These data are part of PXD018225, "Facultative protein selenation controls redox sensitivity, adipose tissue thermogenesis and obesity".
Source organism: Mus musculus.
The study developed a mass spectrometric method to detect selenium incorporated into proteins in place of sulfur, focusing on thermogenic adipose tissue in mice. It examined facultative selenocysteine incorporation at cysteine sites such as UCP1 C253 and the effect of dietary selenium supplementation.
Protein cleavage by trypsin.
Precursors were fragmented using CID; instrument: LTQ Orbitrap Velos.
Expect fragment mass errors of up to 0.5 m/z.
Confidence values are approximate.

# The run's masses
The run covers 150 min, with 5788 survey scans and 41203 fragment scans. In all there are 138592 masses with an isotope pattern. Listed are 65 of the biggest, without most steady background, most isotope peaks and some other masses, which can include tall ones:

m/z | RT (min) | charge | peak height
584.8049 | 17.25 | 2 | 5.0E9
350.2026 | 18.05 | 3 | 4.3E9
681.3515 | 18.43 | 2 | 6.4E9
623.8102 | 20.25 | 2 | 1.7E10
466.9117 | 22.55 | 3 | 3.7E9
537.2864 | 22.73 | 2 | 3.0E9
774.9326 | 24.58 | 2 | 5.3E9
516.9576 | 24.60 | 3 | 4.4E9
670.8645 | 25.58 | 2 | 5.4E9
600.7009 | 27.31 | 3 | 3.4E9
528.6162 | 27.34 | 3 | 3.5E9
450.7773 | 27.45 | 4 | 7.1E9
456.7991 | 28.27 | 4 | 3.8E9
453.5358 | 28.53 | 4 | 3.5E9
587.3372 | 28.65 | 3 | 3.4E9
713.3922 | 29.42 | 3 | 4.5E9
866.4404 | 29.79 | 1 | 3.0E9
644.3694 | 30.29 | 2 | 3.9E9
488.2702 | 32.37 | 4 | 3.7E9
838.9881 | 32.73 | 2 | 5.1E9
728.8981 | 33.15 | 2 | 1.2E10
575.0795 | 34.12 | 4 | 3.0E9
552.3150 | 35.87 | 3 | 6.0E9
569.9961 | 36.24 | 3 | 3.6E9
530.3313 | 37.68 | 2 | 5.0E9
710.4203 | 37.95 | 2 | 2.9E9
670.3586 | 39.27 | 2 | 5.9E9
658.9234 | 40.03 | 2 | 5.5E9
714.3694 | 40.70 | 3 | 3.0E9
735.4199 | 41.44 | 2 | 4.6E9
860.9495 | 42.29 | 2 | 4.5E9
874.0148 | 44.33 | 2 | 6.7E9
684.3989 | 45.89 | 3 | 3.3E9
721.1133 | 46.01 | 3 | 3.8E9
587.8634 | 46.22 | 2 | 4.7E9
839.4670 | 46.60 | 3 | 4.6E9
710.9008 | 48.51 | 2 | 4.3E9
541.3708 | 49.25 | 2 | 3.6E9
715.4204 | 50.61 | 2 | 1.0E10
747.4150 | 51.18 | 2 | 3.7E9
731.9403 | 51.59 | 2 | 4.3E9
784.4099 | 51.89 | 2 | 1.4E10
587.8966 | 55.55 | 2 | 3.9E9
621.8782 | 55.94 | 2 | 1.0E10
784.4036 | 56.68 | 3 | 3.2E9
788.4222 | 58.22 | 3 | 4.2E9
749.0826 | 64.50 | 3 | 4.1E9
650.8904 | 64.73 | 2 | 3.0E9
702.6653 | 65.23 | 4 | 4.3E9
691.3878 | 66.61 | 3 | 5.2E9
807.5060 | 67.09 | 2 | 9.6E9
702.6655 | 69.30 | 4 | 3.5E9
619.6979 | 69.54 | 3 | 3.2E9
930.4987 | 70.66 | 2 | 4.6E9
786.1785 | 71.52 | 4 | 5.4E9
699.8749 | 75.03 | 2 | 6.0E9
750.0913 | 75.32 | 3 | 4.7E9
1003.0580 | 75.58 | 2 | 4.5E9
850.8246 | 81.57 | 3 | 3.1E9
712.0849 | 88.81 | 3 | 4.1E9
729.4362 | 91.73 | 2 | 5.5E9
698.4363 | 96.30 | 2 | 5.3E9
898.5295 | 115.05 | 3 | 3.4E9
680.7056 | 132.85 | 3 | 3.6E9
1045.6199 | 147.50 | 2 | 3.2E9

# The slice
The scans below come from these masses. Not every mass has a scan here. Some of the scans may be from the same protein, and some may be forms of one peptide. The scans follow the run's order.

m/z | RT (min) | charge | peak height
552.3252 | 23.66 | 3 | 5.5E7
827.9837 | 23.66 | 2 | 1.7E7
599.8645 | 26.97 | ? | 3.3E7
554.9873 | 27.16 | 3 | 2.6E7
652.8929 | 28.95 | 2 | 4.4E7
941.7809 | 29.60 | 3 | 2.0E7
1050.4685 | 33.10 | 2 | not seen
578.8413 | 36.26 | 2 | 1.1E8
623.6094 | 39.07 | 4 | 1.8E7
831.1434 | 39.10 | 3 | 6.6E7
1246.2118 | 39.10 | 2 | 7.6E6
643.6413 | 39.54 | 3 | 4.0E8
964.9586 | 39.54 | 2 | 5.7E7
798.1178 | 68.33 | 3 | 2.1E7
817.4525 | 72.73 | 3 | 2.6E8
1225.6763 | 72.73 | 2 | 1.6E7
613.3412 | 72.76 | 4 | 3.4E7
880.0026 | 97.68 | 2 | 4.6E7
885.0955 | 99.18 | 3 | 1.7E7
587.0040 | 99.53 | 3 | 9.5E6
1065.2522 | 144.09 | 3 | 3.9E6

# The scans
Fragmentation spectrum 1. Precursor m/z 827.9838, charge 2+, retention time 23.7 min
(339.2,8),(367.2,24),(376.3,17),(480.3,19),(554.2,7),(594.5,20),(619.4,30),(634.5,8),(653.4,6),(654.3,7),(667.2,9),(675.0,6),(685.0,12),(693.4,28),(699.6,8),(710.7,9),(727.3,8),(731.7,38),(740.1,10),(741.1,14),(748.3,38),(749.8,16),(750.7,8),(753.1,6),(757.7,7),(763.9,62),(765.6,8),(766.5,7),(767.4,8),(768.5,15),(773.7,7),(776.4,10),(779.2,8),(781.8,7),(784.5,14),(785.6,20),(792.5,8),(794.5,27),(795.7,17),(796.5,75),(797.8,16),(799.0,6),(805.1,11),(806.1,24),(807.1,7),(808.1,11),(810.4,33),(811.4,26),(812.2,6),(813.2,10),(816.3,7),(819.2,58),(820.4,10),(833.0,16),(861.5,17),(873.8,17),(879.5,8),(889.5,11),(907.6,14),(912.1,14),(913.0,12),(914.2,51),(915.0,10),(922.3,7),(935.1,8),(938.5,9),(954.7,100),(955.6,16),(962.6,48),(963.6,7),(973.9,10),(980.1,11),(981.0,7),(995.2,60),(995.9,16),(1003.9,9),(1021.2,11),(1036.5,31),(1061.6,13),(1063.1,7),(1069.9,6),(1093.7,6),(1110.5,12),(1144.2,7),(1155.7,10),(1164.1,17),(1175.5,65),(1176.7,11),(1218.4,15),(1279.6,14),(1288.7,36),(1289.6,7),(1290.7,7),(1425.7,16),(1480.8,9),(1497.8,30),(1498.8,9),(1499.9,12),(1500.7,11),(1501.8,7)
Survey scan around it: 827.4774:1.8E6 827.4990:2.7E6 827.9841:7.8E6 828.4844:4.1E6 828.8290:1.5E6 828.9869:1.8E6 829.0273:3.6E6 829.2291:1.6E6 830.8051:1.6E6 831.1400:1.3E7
Peaks accounted for: a1 at 339.2, b1 at 367.2, y1 at 376.3, b2 at 480.3, b3 at 594.5, y4 at 619.4, b4 at 693.4, y5 at 748.3, b5-H2O at 776.4, b5 at 794.5, precursor-H2O^2+ at 819.2, y6 at 861.5, a6 at 879.5, b6-H2O at 889.5, b6 at 907.6, y7 at 962.6, y7 isotope at 963.6, b7 at 1036.5, y8 at 1061.6, b8 at 1093.7, y9 at 1175.5, y9 isotope at 1176.7, b10 at 1279.6, y10 at 1288.7, y10 isotope at 1289.6
Candidate: (+229.16)-HINVTIEGGEK(+229.16)
Assignment confidence: 99%
Close rivals: none found
Protein: Multidrug resistance-associated protein 1 (Abcc1, O35379)

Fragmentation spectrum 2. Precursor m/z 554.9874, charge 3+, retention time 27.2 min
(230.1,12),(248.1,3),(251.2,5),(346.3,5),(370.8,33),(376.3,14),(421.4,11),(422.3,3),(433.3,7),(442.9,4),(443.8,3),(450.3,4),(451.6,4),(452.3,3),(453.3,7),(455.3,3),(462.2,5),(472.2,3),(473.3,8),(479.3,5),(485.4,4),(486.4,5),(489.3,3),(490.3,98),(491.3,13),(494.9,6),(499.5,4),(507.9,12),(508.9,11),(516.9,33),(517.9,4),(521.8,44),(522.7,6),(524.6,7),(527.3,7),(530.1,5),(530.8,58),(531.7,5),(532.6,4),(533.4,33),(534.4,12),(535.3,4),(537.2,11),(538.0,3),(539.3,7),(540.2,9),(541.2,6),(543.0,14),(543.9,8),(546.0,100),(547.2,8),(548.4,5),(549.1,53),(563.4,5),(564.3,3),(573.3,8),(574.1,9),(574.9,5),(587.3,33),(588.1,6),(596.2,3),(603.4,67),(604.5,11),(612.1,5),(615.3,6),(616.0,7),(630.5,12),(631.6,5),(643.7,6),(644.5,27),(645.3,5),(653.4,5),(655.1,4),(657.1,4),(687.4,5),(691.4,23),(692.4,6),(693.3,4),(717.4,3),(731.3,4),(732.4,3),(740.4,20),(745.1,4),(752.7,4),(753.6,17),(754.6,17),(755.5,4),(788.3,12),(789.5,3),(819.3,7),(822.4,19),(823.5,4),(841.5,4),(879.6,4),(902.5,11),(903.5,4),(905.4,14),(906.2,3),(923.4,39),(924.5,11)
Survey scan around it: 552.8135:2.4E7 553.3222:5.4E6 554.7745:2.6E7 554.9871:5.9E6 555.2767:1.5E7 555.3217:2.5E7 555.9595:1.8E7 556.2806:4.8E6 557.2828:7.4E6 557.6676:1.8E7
Peaks accounted for: y4^2+ at 370.8, y1 at 376.3, y5^2+ at 421.4, b2 at 450.3, y2 at 490.3, y2 isotope at 491.3, b7-H2O^2+ at 521.8, b7^2+ at 530.8, precursor-H2O^3+ at 549.1, b3 at 563.4, b8^2+ at 587.3, y3 at 603.4, y3 isotope at 604.5, b9^2+ at 644.5, b4 at 691.4, b4 isotope at 692.4, y4 at 740.4, b5 at 822.4, y5 at 841.5, b6 at 923.4, b6 isotope at 924.5
Candidate: (+229.16)-GYIQMTHLNK(+229.16)
Assignment confidence: 99%
Close rivals: none found
Protein: Multidrug resistance-associated protein 1 (Abcc1, O35379)

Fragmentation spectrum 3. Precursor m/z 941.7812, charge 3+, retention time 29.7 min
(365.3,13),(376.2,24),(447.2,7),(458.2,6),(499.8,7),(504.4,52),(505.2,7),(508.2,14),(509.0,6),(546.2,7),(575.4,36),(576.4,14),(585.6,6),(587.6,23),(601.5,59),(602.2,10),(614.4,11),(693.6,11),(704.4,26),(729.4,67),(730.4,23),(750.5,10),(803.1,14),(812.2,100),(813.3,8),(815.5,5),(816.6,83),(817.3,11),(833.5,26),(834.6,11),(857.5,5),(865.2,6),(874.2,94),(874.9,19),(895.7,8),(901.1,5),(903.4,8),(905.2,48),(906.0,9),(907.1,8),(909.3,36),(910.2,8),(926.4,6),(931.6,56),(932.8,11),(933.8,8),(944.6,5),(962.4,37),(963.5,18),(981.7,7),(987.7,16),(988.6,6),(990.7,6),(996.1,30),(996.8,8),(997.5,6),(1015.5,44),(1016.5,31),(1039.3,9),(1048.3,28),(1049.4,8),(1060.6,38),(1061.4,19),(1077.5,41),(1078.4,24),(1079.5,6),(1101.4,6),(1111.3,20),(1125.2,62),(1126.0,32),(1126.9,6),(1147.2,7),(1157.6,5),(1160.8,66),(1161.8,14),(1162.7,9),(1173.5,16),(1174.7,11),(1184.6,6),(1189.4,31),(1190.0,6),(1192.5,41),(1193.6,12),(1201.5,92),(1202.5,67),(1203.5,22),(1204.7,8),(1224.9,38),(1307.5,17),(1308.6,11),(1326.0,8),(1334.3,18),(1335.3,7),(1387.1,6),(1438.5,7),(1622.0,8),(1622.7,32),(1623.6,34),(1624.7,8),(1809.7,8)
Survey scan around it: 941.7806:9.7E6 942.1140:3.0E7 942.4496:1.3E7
Peaks accounted for: b4^2+ at 365.3, y1 at 376.2, y2 at 447.2, y3 at 504.4, y3 isotope at 505.2, b7^2+ at 508.2, y4 at 575.4, y4 isotope at 576.4, b8^2+ at 601.5, b3 at 614.4, b10^2+ at 693.6, y5 at 704.4, b4 at 729.4, b4 isotope at 730.4, y13^2+ at 812.2, y6-H2O at 815.5, b12^2+ at 816.6, y6 at 833.5, y6 isotope at 834.6, b5 at 857.5, b13^2+ at 874.2, y14^2+ at 905.2, b6-H2O at 926.4, b14^2+ at 931.6, b6 at 944.6, y7 at 962.4, y7 isotope at 963.5, b15^2+ at 996.1, b7 at 1015.5, b7 isotope at 1016.5, y17^2+ at 1048.3, b16^2+ at 1060.6, y8 at 1077.5, y8 isotope at 1078.4, b17^2+ at 1125.2, b18^2+ at 1160.8, b8-NH3 at 1184.6, b19^2+ at 1189.4, y9 at 1192.5, y9 isotope at 1193.6, b8 at 1201.5, b8 isotope at 1202.5, b20^2+ at 1224.9, y10 at 1307.5, y10 isotope at 1308.6, y11 at 1438.5, y13 at 1622.7, y13 isotope at 1623.6
Candidate: (+229.16)-RVEDQSAWPSMDDDEEEAGAK(+229.16)
Assignment confidence: 99%
Close rivals: none found
Protein: Transmembrane protein 115 (Tmem115, Q9WUH1)

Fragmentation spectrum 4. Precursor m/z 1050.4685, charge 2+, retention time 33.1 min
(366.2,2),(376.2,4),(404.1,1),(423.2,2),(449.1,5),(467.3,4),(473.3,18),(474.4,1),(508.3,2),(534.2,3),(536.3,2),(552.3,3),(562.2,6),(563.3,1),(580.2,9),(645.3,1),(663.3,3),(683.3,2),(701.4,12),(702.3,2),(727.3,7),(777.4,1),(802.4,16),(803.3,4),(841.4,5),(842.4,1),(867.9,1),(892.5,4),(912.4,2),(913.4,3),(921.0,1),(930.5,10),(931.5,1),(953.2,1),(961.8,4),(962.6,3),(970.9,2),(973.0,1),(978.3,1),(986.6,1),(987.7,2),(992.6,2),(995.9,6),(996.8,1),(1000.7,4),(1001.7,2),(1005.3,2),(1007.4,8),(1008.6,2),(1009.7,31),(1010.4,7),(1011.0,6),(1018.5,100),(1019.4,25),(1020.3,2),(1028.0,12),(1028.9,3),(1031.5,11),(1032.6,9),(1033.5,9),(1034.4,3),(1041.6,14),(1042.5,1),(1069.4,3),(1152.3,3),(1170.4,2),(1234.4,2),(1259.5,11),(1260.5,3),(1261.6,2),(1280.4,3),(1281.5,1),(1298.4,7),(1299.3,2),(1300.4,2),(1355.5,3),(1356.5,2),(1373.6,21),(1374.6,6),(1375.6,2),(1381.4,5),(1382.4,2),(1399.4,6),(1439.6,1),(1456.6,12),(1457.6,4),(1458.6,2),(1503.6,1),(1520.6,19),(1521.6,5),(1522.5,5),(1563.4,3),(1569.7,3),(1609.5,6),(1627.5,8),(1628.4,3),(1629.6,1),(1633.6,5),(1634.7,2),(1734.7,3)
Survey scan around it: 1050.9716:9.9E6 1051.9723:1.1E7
Peaks accounted for: b2 at 366.2, y1 at 376.2, b3-H2O at 449.1, b3 at 467.3, y2 at 473.3, y2 isotope at 474.4, a4 at 552.3, b4-H2O at 562.2, b4-H2O isotope at 563.3, b4 at 580.2, y3 at 701.4, y3 isotope at 702.3, b5 at 727.3, y4 at 802.4, y4 isotope at 803.3, b6 at 841.4, b6 isotope at 842.4, y5-NH3 at 913.4, y5 at 930.5, y5 isotope at 931.5, y6 at 1031.5, y6 isotope at 1032.6, precursor-H2O^2+ at 1041.6, b7 at 1069.4, b8 at 1170.4, y7 at 1259.5, y7 isotope at 1260.5, b9-H2O at 1280.4, b9 at 1298.4, b9 isotope at 1299.3, y8 at 1373.6, y8 isotope at 1374.6, b10-H2O at 1381.4, b10 at 1399.4, y9 at 1520.6, y9 isotope at 1521.6, b11-H2O at 1609.5, b11 at 1627.5, b11 isotope at 1628.4
Candidate: C(+125.05)HTIM(+15.99)NC(+125.05)TQTC(+125.05)PK(+229.16)
Assignment confidence: 99%
Close rivals: none found
Protein: Succinate dehydrogenase [ubiquinone] iron-sulfur subunit, mitochondrial (Sdhb, Q9CQA3)

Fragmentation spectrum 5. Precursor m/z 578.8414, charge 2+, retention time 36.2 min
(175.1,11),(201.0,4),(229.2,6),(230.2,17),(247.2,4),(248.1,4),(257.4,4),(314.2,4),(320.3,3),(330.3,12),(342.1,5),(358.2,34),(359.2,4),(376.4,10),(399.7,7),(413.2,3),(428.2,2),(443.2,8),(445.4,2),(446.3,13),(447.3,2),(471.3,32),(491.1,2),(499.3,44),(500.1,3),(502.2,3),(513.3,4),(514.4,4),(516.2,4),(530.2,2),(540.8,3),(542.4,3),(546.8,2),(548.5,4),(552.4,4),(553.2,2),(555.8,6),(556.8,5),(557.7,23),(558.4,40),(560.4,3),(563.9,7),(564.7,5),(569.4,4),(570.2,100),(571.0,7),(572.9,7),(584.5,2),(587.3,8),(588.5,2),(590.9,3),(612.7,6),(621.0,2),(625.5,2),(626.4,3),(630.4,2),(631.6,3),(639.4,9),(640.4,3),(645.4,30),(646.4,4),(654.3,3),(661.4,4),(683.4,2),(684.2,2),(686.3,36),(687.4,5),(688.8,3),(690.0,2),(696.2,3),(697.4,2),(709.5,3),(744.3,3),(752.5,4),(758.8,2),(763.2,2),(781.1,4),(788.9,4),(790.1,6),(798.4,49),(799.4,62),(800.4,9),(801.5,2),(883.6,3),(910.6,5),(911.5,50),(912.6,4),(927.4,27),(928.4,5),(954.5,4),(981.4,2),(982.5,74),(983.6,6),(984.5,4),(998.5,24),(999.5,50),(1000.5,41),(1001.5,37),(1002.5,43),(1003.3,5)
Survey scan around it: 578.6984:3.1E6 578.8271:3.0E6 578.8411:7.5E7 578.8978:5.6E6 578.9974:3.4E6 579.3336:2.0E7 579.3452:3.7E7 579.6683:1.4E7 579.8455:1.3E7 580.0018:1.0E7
Peaks accounted for: y1 at 175.1, a1 at 330.3, b1 at 358.2, y3 at 359.2, a2 at 443.2, b2 at 471.3, a3 at 542.4, b3-H2O at 552.4, y4 at 587.3, y4 isotope at 588.5, y5 at 686.3, y5 isotope at 687.4, b4 at 798.4, y6 at 799.4, y6 isotope at 800.4, b5 at 911.5, b5 isotope at 912.6, b6 at 982.5, b6 isotope at 983.6
Candidate: (+229.16)-QLVC(+125.05)LAR
Assignment confidence: 99%
Close rivals: none found
Protein: Multidrug resistance-associated protein 1 (Abcc1, O35379) (or a close relative)

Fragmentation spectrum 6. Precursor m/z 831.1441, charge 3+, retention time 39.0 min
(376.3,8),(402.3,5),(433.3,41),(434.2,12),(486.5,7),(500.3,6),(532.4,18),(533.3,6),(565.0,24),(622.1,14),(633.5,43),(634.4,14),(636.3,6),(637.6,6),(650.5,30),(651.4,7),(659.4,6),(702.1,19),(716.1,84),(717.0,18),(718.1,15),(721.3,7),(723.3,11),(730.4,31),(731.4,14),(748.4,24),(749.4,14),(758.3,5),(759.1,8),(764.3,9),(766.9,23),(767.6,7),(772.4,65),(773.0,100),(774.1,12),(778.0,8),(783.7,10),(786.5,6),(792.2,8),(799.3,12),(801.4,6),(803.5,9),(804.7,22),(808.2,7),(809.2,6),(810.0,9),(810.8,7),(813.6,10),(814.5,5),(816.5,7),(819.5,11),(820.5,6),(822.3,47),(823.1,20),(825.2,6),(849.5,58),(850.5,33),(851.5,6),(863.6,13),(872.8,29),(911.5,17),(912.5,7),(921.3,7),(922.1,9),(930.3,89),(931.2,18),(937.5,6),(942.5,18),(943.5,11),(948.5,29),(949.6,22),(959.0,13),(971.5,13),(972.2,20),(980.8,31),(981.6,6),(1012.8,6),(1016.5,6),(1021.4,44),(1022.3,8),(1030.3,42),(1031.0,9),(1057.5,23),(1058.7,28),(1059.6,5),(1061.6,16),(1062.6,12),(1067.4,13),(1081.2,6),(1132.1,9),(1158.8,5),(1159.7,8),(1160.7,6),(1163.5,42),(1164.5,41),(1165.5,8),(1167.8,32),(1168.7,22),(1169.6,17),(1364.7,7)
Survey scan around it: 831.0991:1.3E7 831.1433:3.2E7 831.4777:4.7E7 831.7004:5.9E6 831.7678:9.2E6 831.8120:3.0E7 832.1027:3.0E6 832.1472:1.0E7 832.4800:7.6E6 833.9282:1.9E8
Peaks accounted for: y1 at 376.3, b3^2+ at 402.3, y2 at 433.3, y2 isotope at 434.2, b5^2+ at 500.3, y3 at 532.4, y3 isotope at 533.3, b6^2+ at 565.0, b7^2+ at 622.1, y4 at 633.5, y4 isotope at 634.4, b8^2+ at 650.5, b9^2+ at 716.1, y5-H2O at 730.4, y5 at 748.4, y5 isotope at 749.4, b10^2+ at 772.4, b3-NH3 at 786.5, b3 at 803.5, b11^2+ at 822.3, y6 at 849.5, y6 isotope at 850.5, b12-H2O^2+ at 863.6, b12^2+ at 872.8, b13^2+ at 930.3, y7 at 948.5, y7 isotope at 949.6, b14^2+ at 980.8, b15^2+ at 1030.3, b16^2+ at 1058.7, y8 at 1061.6, y8 isotope at 1062.6, y16^2+ at 1067.4
Candidate: (+229.16)-ESK(+229.16)PVENGMLVTDTVGK(+229.16)
Assignment confidence: 99%
Close rivals: none found
Protein: Multidrug resistance-associated protein 1 (Abcc1, O35379)

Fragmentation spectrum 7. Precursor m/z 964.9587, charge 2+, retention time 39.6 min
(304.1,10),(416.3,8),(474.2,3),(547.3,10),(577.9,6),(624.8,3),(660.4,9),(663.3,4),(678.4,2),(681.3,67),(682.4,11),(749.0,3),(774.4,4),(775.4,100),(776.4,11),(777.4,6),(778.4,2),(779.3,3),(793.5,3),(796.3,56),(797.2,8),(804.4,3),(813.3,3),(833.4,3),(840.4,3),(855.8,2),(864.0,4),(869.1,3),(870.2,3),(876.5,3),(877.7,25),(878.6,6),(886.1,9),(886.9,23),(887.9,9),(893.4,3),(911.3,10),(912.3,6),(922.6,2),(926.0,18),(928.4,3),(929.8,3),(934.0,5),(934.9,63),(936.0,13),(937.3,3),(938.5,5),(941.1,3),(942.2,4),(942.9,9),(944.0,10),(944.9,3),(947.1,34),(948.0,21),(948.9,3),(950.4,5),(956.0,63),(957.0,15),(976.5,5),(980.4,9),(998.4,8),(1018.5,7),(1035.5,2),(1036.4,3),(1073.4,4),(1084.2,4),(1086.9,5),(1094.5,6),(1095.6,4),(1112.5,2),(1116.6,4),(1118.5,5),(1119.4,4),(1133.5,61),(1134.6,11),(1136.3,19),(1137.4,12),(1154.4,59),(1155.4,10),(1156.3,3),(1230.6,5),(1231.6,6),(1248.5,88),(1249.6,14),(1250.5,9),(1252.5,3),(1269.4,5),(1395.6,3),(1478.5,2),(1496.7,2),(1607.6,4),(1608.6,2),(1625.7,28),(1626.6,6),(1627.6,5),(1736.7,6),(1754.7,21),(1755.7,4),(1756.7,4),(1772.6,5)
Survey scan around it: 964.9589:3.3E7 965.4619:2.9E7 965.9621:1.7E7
Peaks accounted for: y2 at 304.1, b1 at 416.3, b2 at 547.3, b3 at 660.4, y5-H2O at 663.3, y5 at 681.3, y5 isotope at 682.4, b4 at 775.4, b4 isotope at 776.4, y6-NH3 at 779.3, y6 at 796.3, y6 isotope at 797.2, b12^2+ at 877.7, y7-H2O at 893.4, y7 at 911.3, y7 isotope at 912.3, precursor-H2O^2+ at 956.0, b6 at 1018.5, b7-NH3 at 1116.6, b7 at 1133.5, b7 isotope at 1134.6, y9 at 1154.4, y9 isotope at 1155.4, b8-H2O at 1230.6, b8 at 1248.5, b8 isotope at 1249.6, y10 at 1269.4, b9 at 1395.6, b10 at 1496.7, b11-H2O at 1607.6, b11 at 1625.7, b11 isotope at 1626.6, b12-H2O at 1736.7, b12 at 1754.7, b12 isotope at 1755.7
Candidate: (+229.16)-WMIDSRDDFTEER
Assignment confidence: 99%
Close rivals: none found
Protein: Succinate dehydrogenase [ubiquinone] iron-sulfur subunit, mitochondrial (Sdhb, Q9CQA3)

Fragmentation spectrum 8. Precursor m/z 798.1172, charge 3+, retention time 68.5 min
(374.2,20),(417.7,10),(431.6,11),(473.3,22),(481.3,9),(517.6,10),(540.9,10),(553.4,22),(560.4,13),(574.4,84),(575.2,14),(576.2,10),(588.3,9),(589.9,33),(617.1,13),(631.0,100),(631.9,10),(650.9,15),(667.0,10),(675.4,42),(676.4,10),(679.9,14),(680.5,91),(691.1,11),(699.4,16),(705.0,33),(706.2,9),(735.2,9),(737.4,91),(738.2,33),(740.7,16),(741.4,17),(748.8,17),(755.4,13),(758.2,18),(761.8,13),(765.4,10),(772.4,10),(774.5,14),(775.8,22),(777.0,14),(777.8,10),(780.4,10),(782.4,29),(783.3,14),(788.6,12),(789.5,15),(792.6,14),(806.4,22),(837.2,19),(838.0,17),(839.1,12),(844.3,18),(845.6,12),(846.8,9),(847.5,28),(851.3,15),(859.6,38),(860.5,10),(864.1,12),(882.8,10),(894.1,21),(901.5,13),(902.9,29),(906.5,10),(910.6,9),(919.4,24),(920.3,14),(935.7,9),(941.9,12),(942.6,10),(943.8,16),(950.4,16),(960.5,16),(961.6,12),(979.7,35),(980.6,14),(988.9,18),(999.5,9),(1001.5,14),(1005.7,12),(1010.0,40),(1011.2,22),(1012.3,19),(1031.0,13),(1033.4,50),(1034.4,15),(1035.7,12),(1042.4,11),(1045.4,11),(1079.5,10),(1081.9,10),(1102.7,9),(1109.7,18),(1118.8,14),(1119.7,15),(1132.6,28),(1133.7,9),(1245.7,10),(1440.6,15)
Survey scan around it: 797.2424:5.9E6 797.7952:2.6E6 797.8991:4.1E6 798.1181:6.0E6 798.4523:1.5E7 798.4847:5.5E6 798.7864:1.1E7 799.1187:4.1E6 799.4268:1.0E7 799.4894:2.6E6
Peaks accounted for: y3 at 374.2, b5^2+ at 481.3, b7^2+ at 574.4, y5 at 588.3, b8^2+ at 631.0, y6 at 675.4, y6 isotope at 676.4, b9^2+ at 680.5, b10^2+ at 737.4, y7 at 806.4, b12^2+ at 859.6, y8 at 919.4, y8 isotope at 920.3, b15^2+ at 1010.0, y9 at 1033.4, y9 isotope at 1034.4, b17^2+ at 1109.7, y10 at 1132.6, y10 isotope at 1133.7, y11 at 1245.7
Candidate: (+229.16)-K(+229.16)SSTVGEIVNLMSVDAQR
Assignment confidence: 99%
Close rivals: none found
Protein: Multidrug resistance-associated protein 1 (Abcc1, O35379)

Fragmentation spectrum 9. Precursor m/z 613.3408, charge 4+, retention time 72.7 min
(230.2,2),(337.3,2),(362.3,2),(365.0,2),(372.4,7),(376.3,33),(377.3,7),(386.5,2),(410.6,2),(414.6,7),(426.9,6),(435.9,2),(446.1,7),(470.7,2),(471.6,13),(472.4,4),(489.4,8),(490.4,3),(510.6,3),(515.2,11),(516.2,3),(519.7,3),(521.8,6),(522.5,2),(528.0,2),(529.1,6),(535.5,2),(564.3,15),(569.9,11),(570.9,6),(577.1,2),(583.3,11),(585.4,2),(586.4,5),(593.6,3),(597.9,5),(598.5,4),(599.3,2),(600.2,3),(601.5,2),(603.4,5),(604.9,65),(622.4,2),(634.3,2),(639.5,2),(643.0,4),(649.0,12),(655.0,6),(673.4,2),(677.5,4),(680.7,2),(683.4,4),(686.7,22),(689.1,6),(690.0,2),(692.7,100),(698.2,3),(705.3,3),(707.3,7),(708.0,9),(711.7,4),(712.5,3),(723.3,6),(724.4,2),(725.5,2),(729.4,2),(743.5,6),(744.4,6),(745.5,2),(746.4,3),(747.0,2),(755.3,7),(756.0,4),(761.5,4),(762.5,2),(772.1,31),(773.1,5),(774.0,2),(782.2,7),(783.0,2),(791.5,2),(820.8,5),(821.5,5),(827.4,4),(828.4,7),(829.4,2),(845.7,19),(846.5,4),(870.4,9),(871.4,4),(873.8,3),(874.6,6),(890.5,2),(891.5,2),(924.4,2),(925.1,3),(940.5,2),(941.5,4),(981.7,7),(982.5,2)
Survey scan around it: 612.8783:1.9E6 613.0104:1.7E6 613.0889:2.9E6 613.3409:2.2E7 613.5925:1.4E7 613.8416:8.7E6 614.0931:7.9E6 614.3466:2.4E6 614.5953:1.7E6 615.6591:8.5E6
Peaks accounted for: y1 at 376.3, y1 isotope at 377.3, y2-H2O at 471.6, y2 at 489.4, y2 isotope at 490.4, y3 at 603.4, y12^3+ at 649.0, y13^3+ at 686.7, b4 at 723.3, b4 isotope at 724.4, y5 at 761.5, y5 isotope at 762.5, b8^2+ at 772.1, b9^2+ at 845.7, b5 at 870.4, b5 isotope at 871.4
Candidate: (+229.16)-YNDTFWK(+229.16)EFGTNIK(+229.16)
Assignment confidence: 99%
Close rivals: none found
Protein: Endoplasmin (Hsp90b1, P08113)

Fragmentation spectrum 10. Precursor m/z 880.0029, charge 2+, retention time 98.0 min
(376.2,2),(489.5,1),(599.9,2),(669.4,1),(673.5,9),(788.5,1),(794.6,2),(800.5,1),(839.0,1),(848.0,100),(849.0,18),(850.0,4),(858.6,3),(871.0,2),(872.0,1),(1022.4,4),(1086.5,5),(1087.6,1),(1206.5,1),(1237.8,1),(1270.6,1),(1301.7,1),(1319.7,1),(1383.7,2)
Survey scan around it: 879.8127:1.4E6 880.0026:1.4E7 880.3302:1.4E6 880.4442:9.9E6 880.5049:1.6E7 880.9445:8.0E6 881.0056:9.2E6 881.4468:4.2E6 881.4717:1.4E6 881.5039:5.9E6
Peaks accounted for: y1 at 376.2, y4 at 673.5, precursor-H2O^2+ at 871.0, b7 at 1086.5, b7 isotope at 1087.6, b10 at 1383.7
Candidate: (+229.16)-C(+125.05)GPM(+15.99)VLDALIK(+229.16)
Assignment confidence: 90%
Close rivals: none found
Protein: Succinate dehydrogenase [ubiquinone] iron-sulfur subunit, mitochondrial (Sdhb, Q9CQA3)

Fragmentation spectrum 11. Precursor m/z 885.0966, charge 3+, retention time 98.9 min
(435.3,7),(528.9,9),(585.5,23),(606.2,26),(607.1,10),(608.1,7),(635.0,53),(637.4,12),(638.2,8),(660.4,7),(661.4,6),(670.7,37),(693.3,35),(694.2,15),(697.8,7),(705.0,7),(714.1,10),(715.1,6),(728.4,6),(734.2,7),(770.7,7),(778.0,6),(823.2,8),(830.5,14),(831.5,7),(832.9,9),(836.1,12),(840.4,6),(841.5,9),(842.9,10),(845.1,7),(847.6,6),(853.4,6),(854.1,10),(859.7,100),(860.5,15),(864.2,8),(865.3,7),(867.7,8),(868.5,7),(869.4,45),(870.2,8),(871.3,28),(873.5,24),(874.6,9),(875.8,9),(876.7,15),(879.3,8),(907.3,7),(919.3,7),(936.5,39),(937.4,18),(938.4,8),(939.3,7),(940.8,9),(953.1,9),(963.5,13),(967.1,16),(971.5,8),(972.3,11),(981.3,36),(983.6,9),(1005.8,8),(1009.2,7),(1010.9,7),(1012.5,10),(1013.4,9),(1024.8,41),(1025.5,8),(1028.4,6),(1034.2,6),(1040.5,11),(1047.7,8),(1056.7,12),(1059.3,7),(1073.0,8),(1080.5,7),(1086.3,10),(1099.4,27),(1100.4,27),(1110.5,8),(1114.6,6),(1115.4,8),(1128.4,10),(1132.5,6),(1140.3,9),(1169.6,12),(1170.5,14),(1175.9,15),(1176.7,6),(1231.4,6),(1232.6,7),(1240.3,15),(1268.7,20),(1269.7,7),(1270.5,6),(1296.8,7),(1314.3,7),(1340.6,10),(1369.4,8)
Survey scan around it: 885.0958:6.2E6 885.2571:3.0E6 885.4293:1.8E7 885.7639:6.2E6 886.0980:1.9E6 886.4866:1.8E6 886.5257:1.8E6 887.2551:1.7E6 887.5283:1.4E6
Peaks accounted for: y3 at 435.3, y5 at 606.2, y5 isotope at 607.1, b9^2+ at 635.0, b4 at 660.4, b10^2+ at 670.7, y6 at 693.3, y6 isotope at 694.2, b11^2+ at 714.1, b12^2+ at 778.0, b13^2+ at 859.7, y7 at 879.3, y8 at 936.5, y8 isotope at 937.4, b15^2+ at 981.3, b16^2+ at 1024.8, y9 at 1099.4, b8 at 1169.6, b19^2+ at 1175.9, b20^2+ at 1240.3, b9 at 1268.7, b9 isotope at 1269.7
Candidate: (+229.16)-LTESPC(+125.05)ALVASQYGWSGNMER
Assignment confidence: 90%
Close rivals: none found
Protein: Endoplasmin (Hsp90b1, P08113)

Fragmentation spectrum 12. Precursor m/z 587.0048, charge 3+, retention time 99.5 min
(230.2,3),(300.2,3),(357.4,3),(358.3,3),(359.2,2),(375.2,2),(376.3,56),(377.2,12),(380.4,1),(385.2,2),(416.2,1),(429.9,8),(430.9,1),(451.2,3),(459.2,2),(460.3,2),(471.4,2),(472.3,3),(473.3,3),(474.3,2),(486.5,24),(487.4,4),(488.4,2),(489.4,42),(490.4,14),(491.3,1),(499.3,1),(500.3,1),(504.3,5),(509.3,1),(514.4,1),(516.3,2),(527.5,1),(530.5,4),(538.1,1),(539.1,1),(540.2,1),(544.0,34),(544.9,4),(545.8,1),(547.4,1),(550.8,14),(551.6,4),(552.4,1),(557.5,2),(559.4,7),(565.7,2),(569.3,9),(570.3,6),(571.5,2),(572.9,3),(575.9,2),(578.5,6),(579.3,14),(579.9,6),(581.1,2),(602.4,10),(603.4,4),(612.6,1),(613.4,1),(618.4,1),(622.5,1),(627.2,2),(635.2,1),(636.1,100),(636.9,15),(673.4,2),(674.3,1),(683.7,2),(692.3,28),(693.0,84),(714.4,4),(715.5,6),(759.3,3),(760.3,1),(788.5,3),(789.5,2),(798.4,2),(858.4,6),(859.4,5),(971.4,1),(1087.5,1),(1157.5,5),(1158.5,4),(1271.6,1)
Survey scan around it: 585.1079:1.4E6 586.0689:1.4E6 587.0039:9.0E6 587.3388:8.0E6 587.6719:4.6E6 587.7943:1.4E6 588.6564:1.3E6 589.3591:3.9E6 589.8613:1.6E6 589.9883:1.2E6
Peaks accounted for: y1 at 376.3, y1 isotope at 377.2, b5^2+ at 429.9, y6^2+ at 451.2, y2-H2O at 471.4, y2-NH3 at 472.3, b6^2+ at 486.5, y2 at 489.4, y2 isotope at 490.4, b7^2+ at 544.0, b8^2+ at 579.3, y3 at 602.4, y3 isotope at 603.4, b9^2+ at 636.1, b10^2+ at 692.3, b4 at 759.3, b4 isotope at 760.3, y5 at 788.5, b5 at 858.4, b8 at 1157.5, b8 isotope at 1158.5
Candidate: (+229.16)-C(+125.05)GPM(+15.99)VLDALIK(+229.16)
Assignment confidence: 99%
Close rivals: none found
Protein: Succinate dehydrogenase [ubiquinone] iron-sulfur subunit, mitochondrial (Sdhb, Q9CQA3)

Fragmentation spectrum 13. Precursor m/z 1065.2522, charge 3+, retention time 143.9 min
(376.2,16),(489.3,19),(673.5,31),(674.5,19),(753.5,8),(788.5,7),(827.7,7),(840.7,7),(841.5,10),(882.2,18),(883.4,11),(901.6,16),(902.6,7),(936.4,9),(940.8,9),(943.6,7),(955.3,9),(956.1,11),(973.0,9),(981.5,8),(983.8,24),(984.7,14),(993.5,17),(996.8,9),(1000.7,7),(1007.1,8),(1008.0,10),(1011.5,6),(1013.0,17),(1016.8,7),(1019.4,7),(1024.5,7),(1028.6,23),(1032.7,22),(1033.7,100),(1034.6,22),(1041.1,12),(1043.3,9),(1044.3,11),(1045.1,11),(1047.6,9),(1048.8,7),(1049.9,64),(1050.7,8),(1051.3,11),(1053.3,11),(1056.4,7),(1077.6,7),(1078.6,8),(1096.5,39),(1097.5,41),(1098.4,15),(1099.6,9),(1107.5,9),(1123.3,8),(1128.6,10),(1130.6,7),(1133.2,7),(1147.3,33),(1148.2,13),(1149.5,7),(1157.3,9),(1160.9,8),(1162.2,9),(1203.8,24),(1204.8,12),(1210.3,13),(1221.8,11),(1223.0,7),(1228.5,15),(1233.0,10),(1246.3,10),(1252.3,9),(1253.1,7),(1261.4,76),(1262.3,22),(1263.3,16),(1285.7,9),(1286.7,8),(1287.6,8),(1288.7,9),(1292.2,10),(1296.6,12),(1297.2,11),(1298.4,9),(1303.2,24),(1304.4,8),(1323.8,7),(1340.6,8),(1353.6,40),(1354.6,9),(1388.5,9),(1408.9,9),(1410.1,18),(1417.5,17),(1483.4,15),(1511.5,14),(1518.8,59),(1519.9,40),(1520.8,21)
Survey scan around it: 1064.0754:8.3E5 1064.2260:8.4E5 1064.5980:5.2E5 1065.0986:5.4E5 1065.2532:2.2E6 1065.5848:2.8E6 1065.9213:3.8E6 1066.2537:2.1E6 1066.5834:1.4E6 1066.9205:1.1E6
Against scan 12, the neutral mass is about 1434.74 Da heavier. Shared peaks include that scan's y1 and y5. Shifted by that mass, divided by the ion's charge: scan 12's b5^2+ to 1147.3 (b15^2+ here), b6^2+ to 1203.8 (b16^2+ here), b7^2+ to 1261.4 (b17^2+ here), b8^2+ to 1296.6 (b18^2+ here), b10^2+ to 1410.1 (b20^2+ here).
Peaks accounted for: y1 at 376.2, y2 or b2 at 489.3, y4 at 673.5, b4 at 753.5, y5 at 788.5, b5 at 882.2, b5 isotope at 883.4, y6 at 901.6, y6 isotope at 902.6, y12^2+ at 936.4, b11^2+ at 955.3, b6 at 981.5, y13^2+ at 993.5, y7 at 1000.7, y14^2+ at 1049.9, b7-H2O at 1078.6, b7 at 1096.5, b14^2+ at 1097.5, y15^2+ at 1107.5, b15^2+ at 1147.3, b16^2+ at 1203.8, y9 at 1228.5, b17-H2O^2+ at 1252.3, b17^2+ at 1261.4, y10 at 1285.7, y10 isotope at 1286.7, b18-H2O^2+ at 1287.6, b18^2+ at 1296.6, b9 at 1323.8, y19^2+ or b19^2+ at 1353.6, b20^2+ at 1410.1, y20^2+ at 1417.5
Candidate: (+229.16)-MQTYEVDLNK(+229.16)C(+125.05)GPMVLDALIK(+229.16)
Assignment confidence: 99%
Close rivals: none found
Protein: Succinate dehydrogenase [ubiquinone] iron-sulfur subunit, mitochondrial (Sdhb, Q9CQA3)

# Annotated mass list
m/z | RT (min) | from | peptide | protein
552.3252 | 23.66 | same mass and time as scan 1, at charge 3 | (+229.16)-HINVTIEGGEK(+229.16) | Abcc1
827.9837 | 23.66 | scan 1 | (+229.16)-HINVTIEGGEK(+229.16) | Abcc1
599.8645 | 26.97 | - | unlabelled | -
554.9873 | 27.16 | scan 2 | (+229.16)-GYIQMTHLNK(+229.16) | Abcc1
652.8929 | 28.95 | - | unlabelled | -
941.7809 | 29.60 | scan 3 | (+229.16)-RVEDQSAWPSMDDDEEEAGAK(+229.16) | Tmem115
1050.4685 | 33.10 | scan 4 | C(+125.05)HTIM(+15.99)NC(+125.05)TQTC(+125.05)PK(+229.16) | Sdhb
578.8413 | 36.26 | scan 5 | (+229.16)-QLVC(+125.05)LAR | Abcc1 (or a close relative)
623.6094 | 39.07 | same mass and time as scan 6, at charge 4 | (+229.16)-ESK(+229.16)PVENGMLVTDTVGK(+229.16) | Abcc1
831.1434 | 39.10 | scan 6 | (+229.16)-ESK(+229.16)PVENGMLVTDTVGK(+229.16) | Abcc1
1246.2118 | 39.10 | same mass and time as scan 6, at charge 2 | (+229.16)-ESK(+229.16)PVENGMLVTDTVGK(+229.16) | Abcc1
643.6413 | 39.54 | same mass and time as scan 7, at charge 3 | (+229.16)-WMIDSRDDFTEER | Sdhb
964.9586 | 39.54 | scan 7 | (+229.16)-WMIDSRDDFTEER | Sdhb
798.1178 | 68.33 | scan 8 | (+229.16)-K(+229.16)SSTVGEIVNLMSVDAQR | Abcc1
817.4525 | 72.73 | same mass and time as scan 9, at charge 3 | (+229.16)-YNDTFWK(+229.16)EFGTNIK(+229.16) | Hsp90b1
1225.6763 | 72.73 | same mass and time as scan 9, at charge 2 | (+229.16)-YNDTFWK(+229.16)EFGTNIK(+229.16) | Hsp90b1
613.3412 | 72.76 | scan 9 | (+229.16)-YNDTFWK(+229.16)EFGTNIK(+229.16) | Hsp90b1
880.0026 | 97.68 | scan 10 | (+229.16)-C(+125.05)GPM(+15.99)VLDALIK(+229.16) | Sdhb
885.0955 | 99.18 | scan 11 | (+229.16)-LTESPC(+125.05)ALVASQYGWSGNMER | Hsp90b1
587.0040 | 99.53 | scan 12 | (+229.16)-C(+125.05)GPM(+15.99)VLDALIK(+229.16) | Sdhb
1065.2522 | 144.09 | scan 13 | (+229.16)-MQTYEVDLNK(+229.16)C(+125.05)GPMVLDALIK(+229.16) | Sdhb

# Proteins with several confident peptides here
- Scans 1, 2, 5, 6 and 8: 5 peptides of Multidrug resistance-associated protein 1 (Abcc1, O35379). These scans cover residues 63-72, 417-434, 889-905, 1309-1319 and 1433-1439 of its 1528 residues. 1 of the peptides could also come from a close relative.
- Scans 4, 7, 10, 12 and 13: 4 peptides of Succinate dehydrogenase [ubiquinone] iron-sulfur subunit, mitochondrial (Sdhb, Q9CQA3). These scans cover residues 60-80, 220-232 and 245-257 of its 282 residues.
- Scans 9 and 11: 2 peptides of Endoplasmin (Hsp90b1, P08113). These scans cover residues 480-493 and 640-660 of its 802 residues.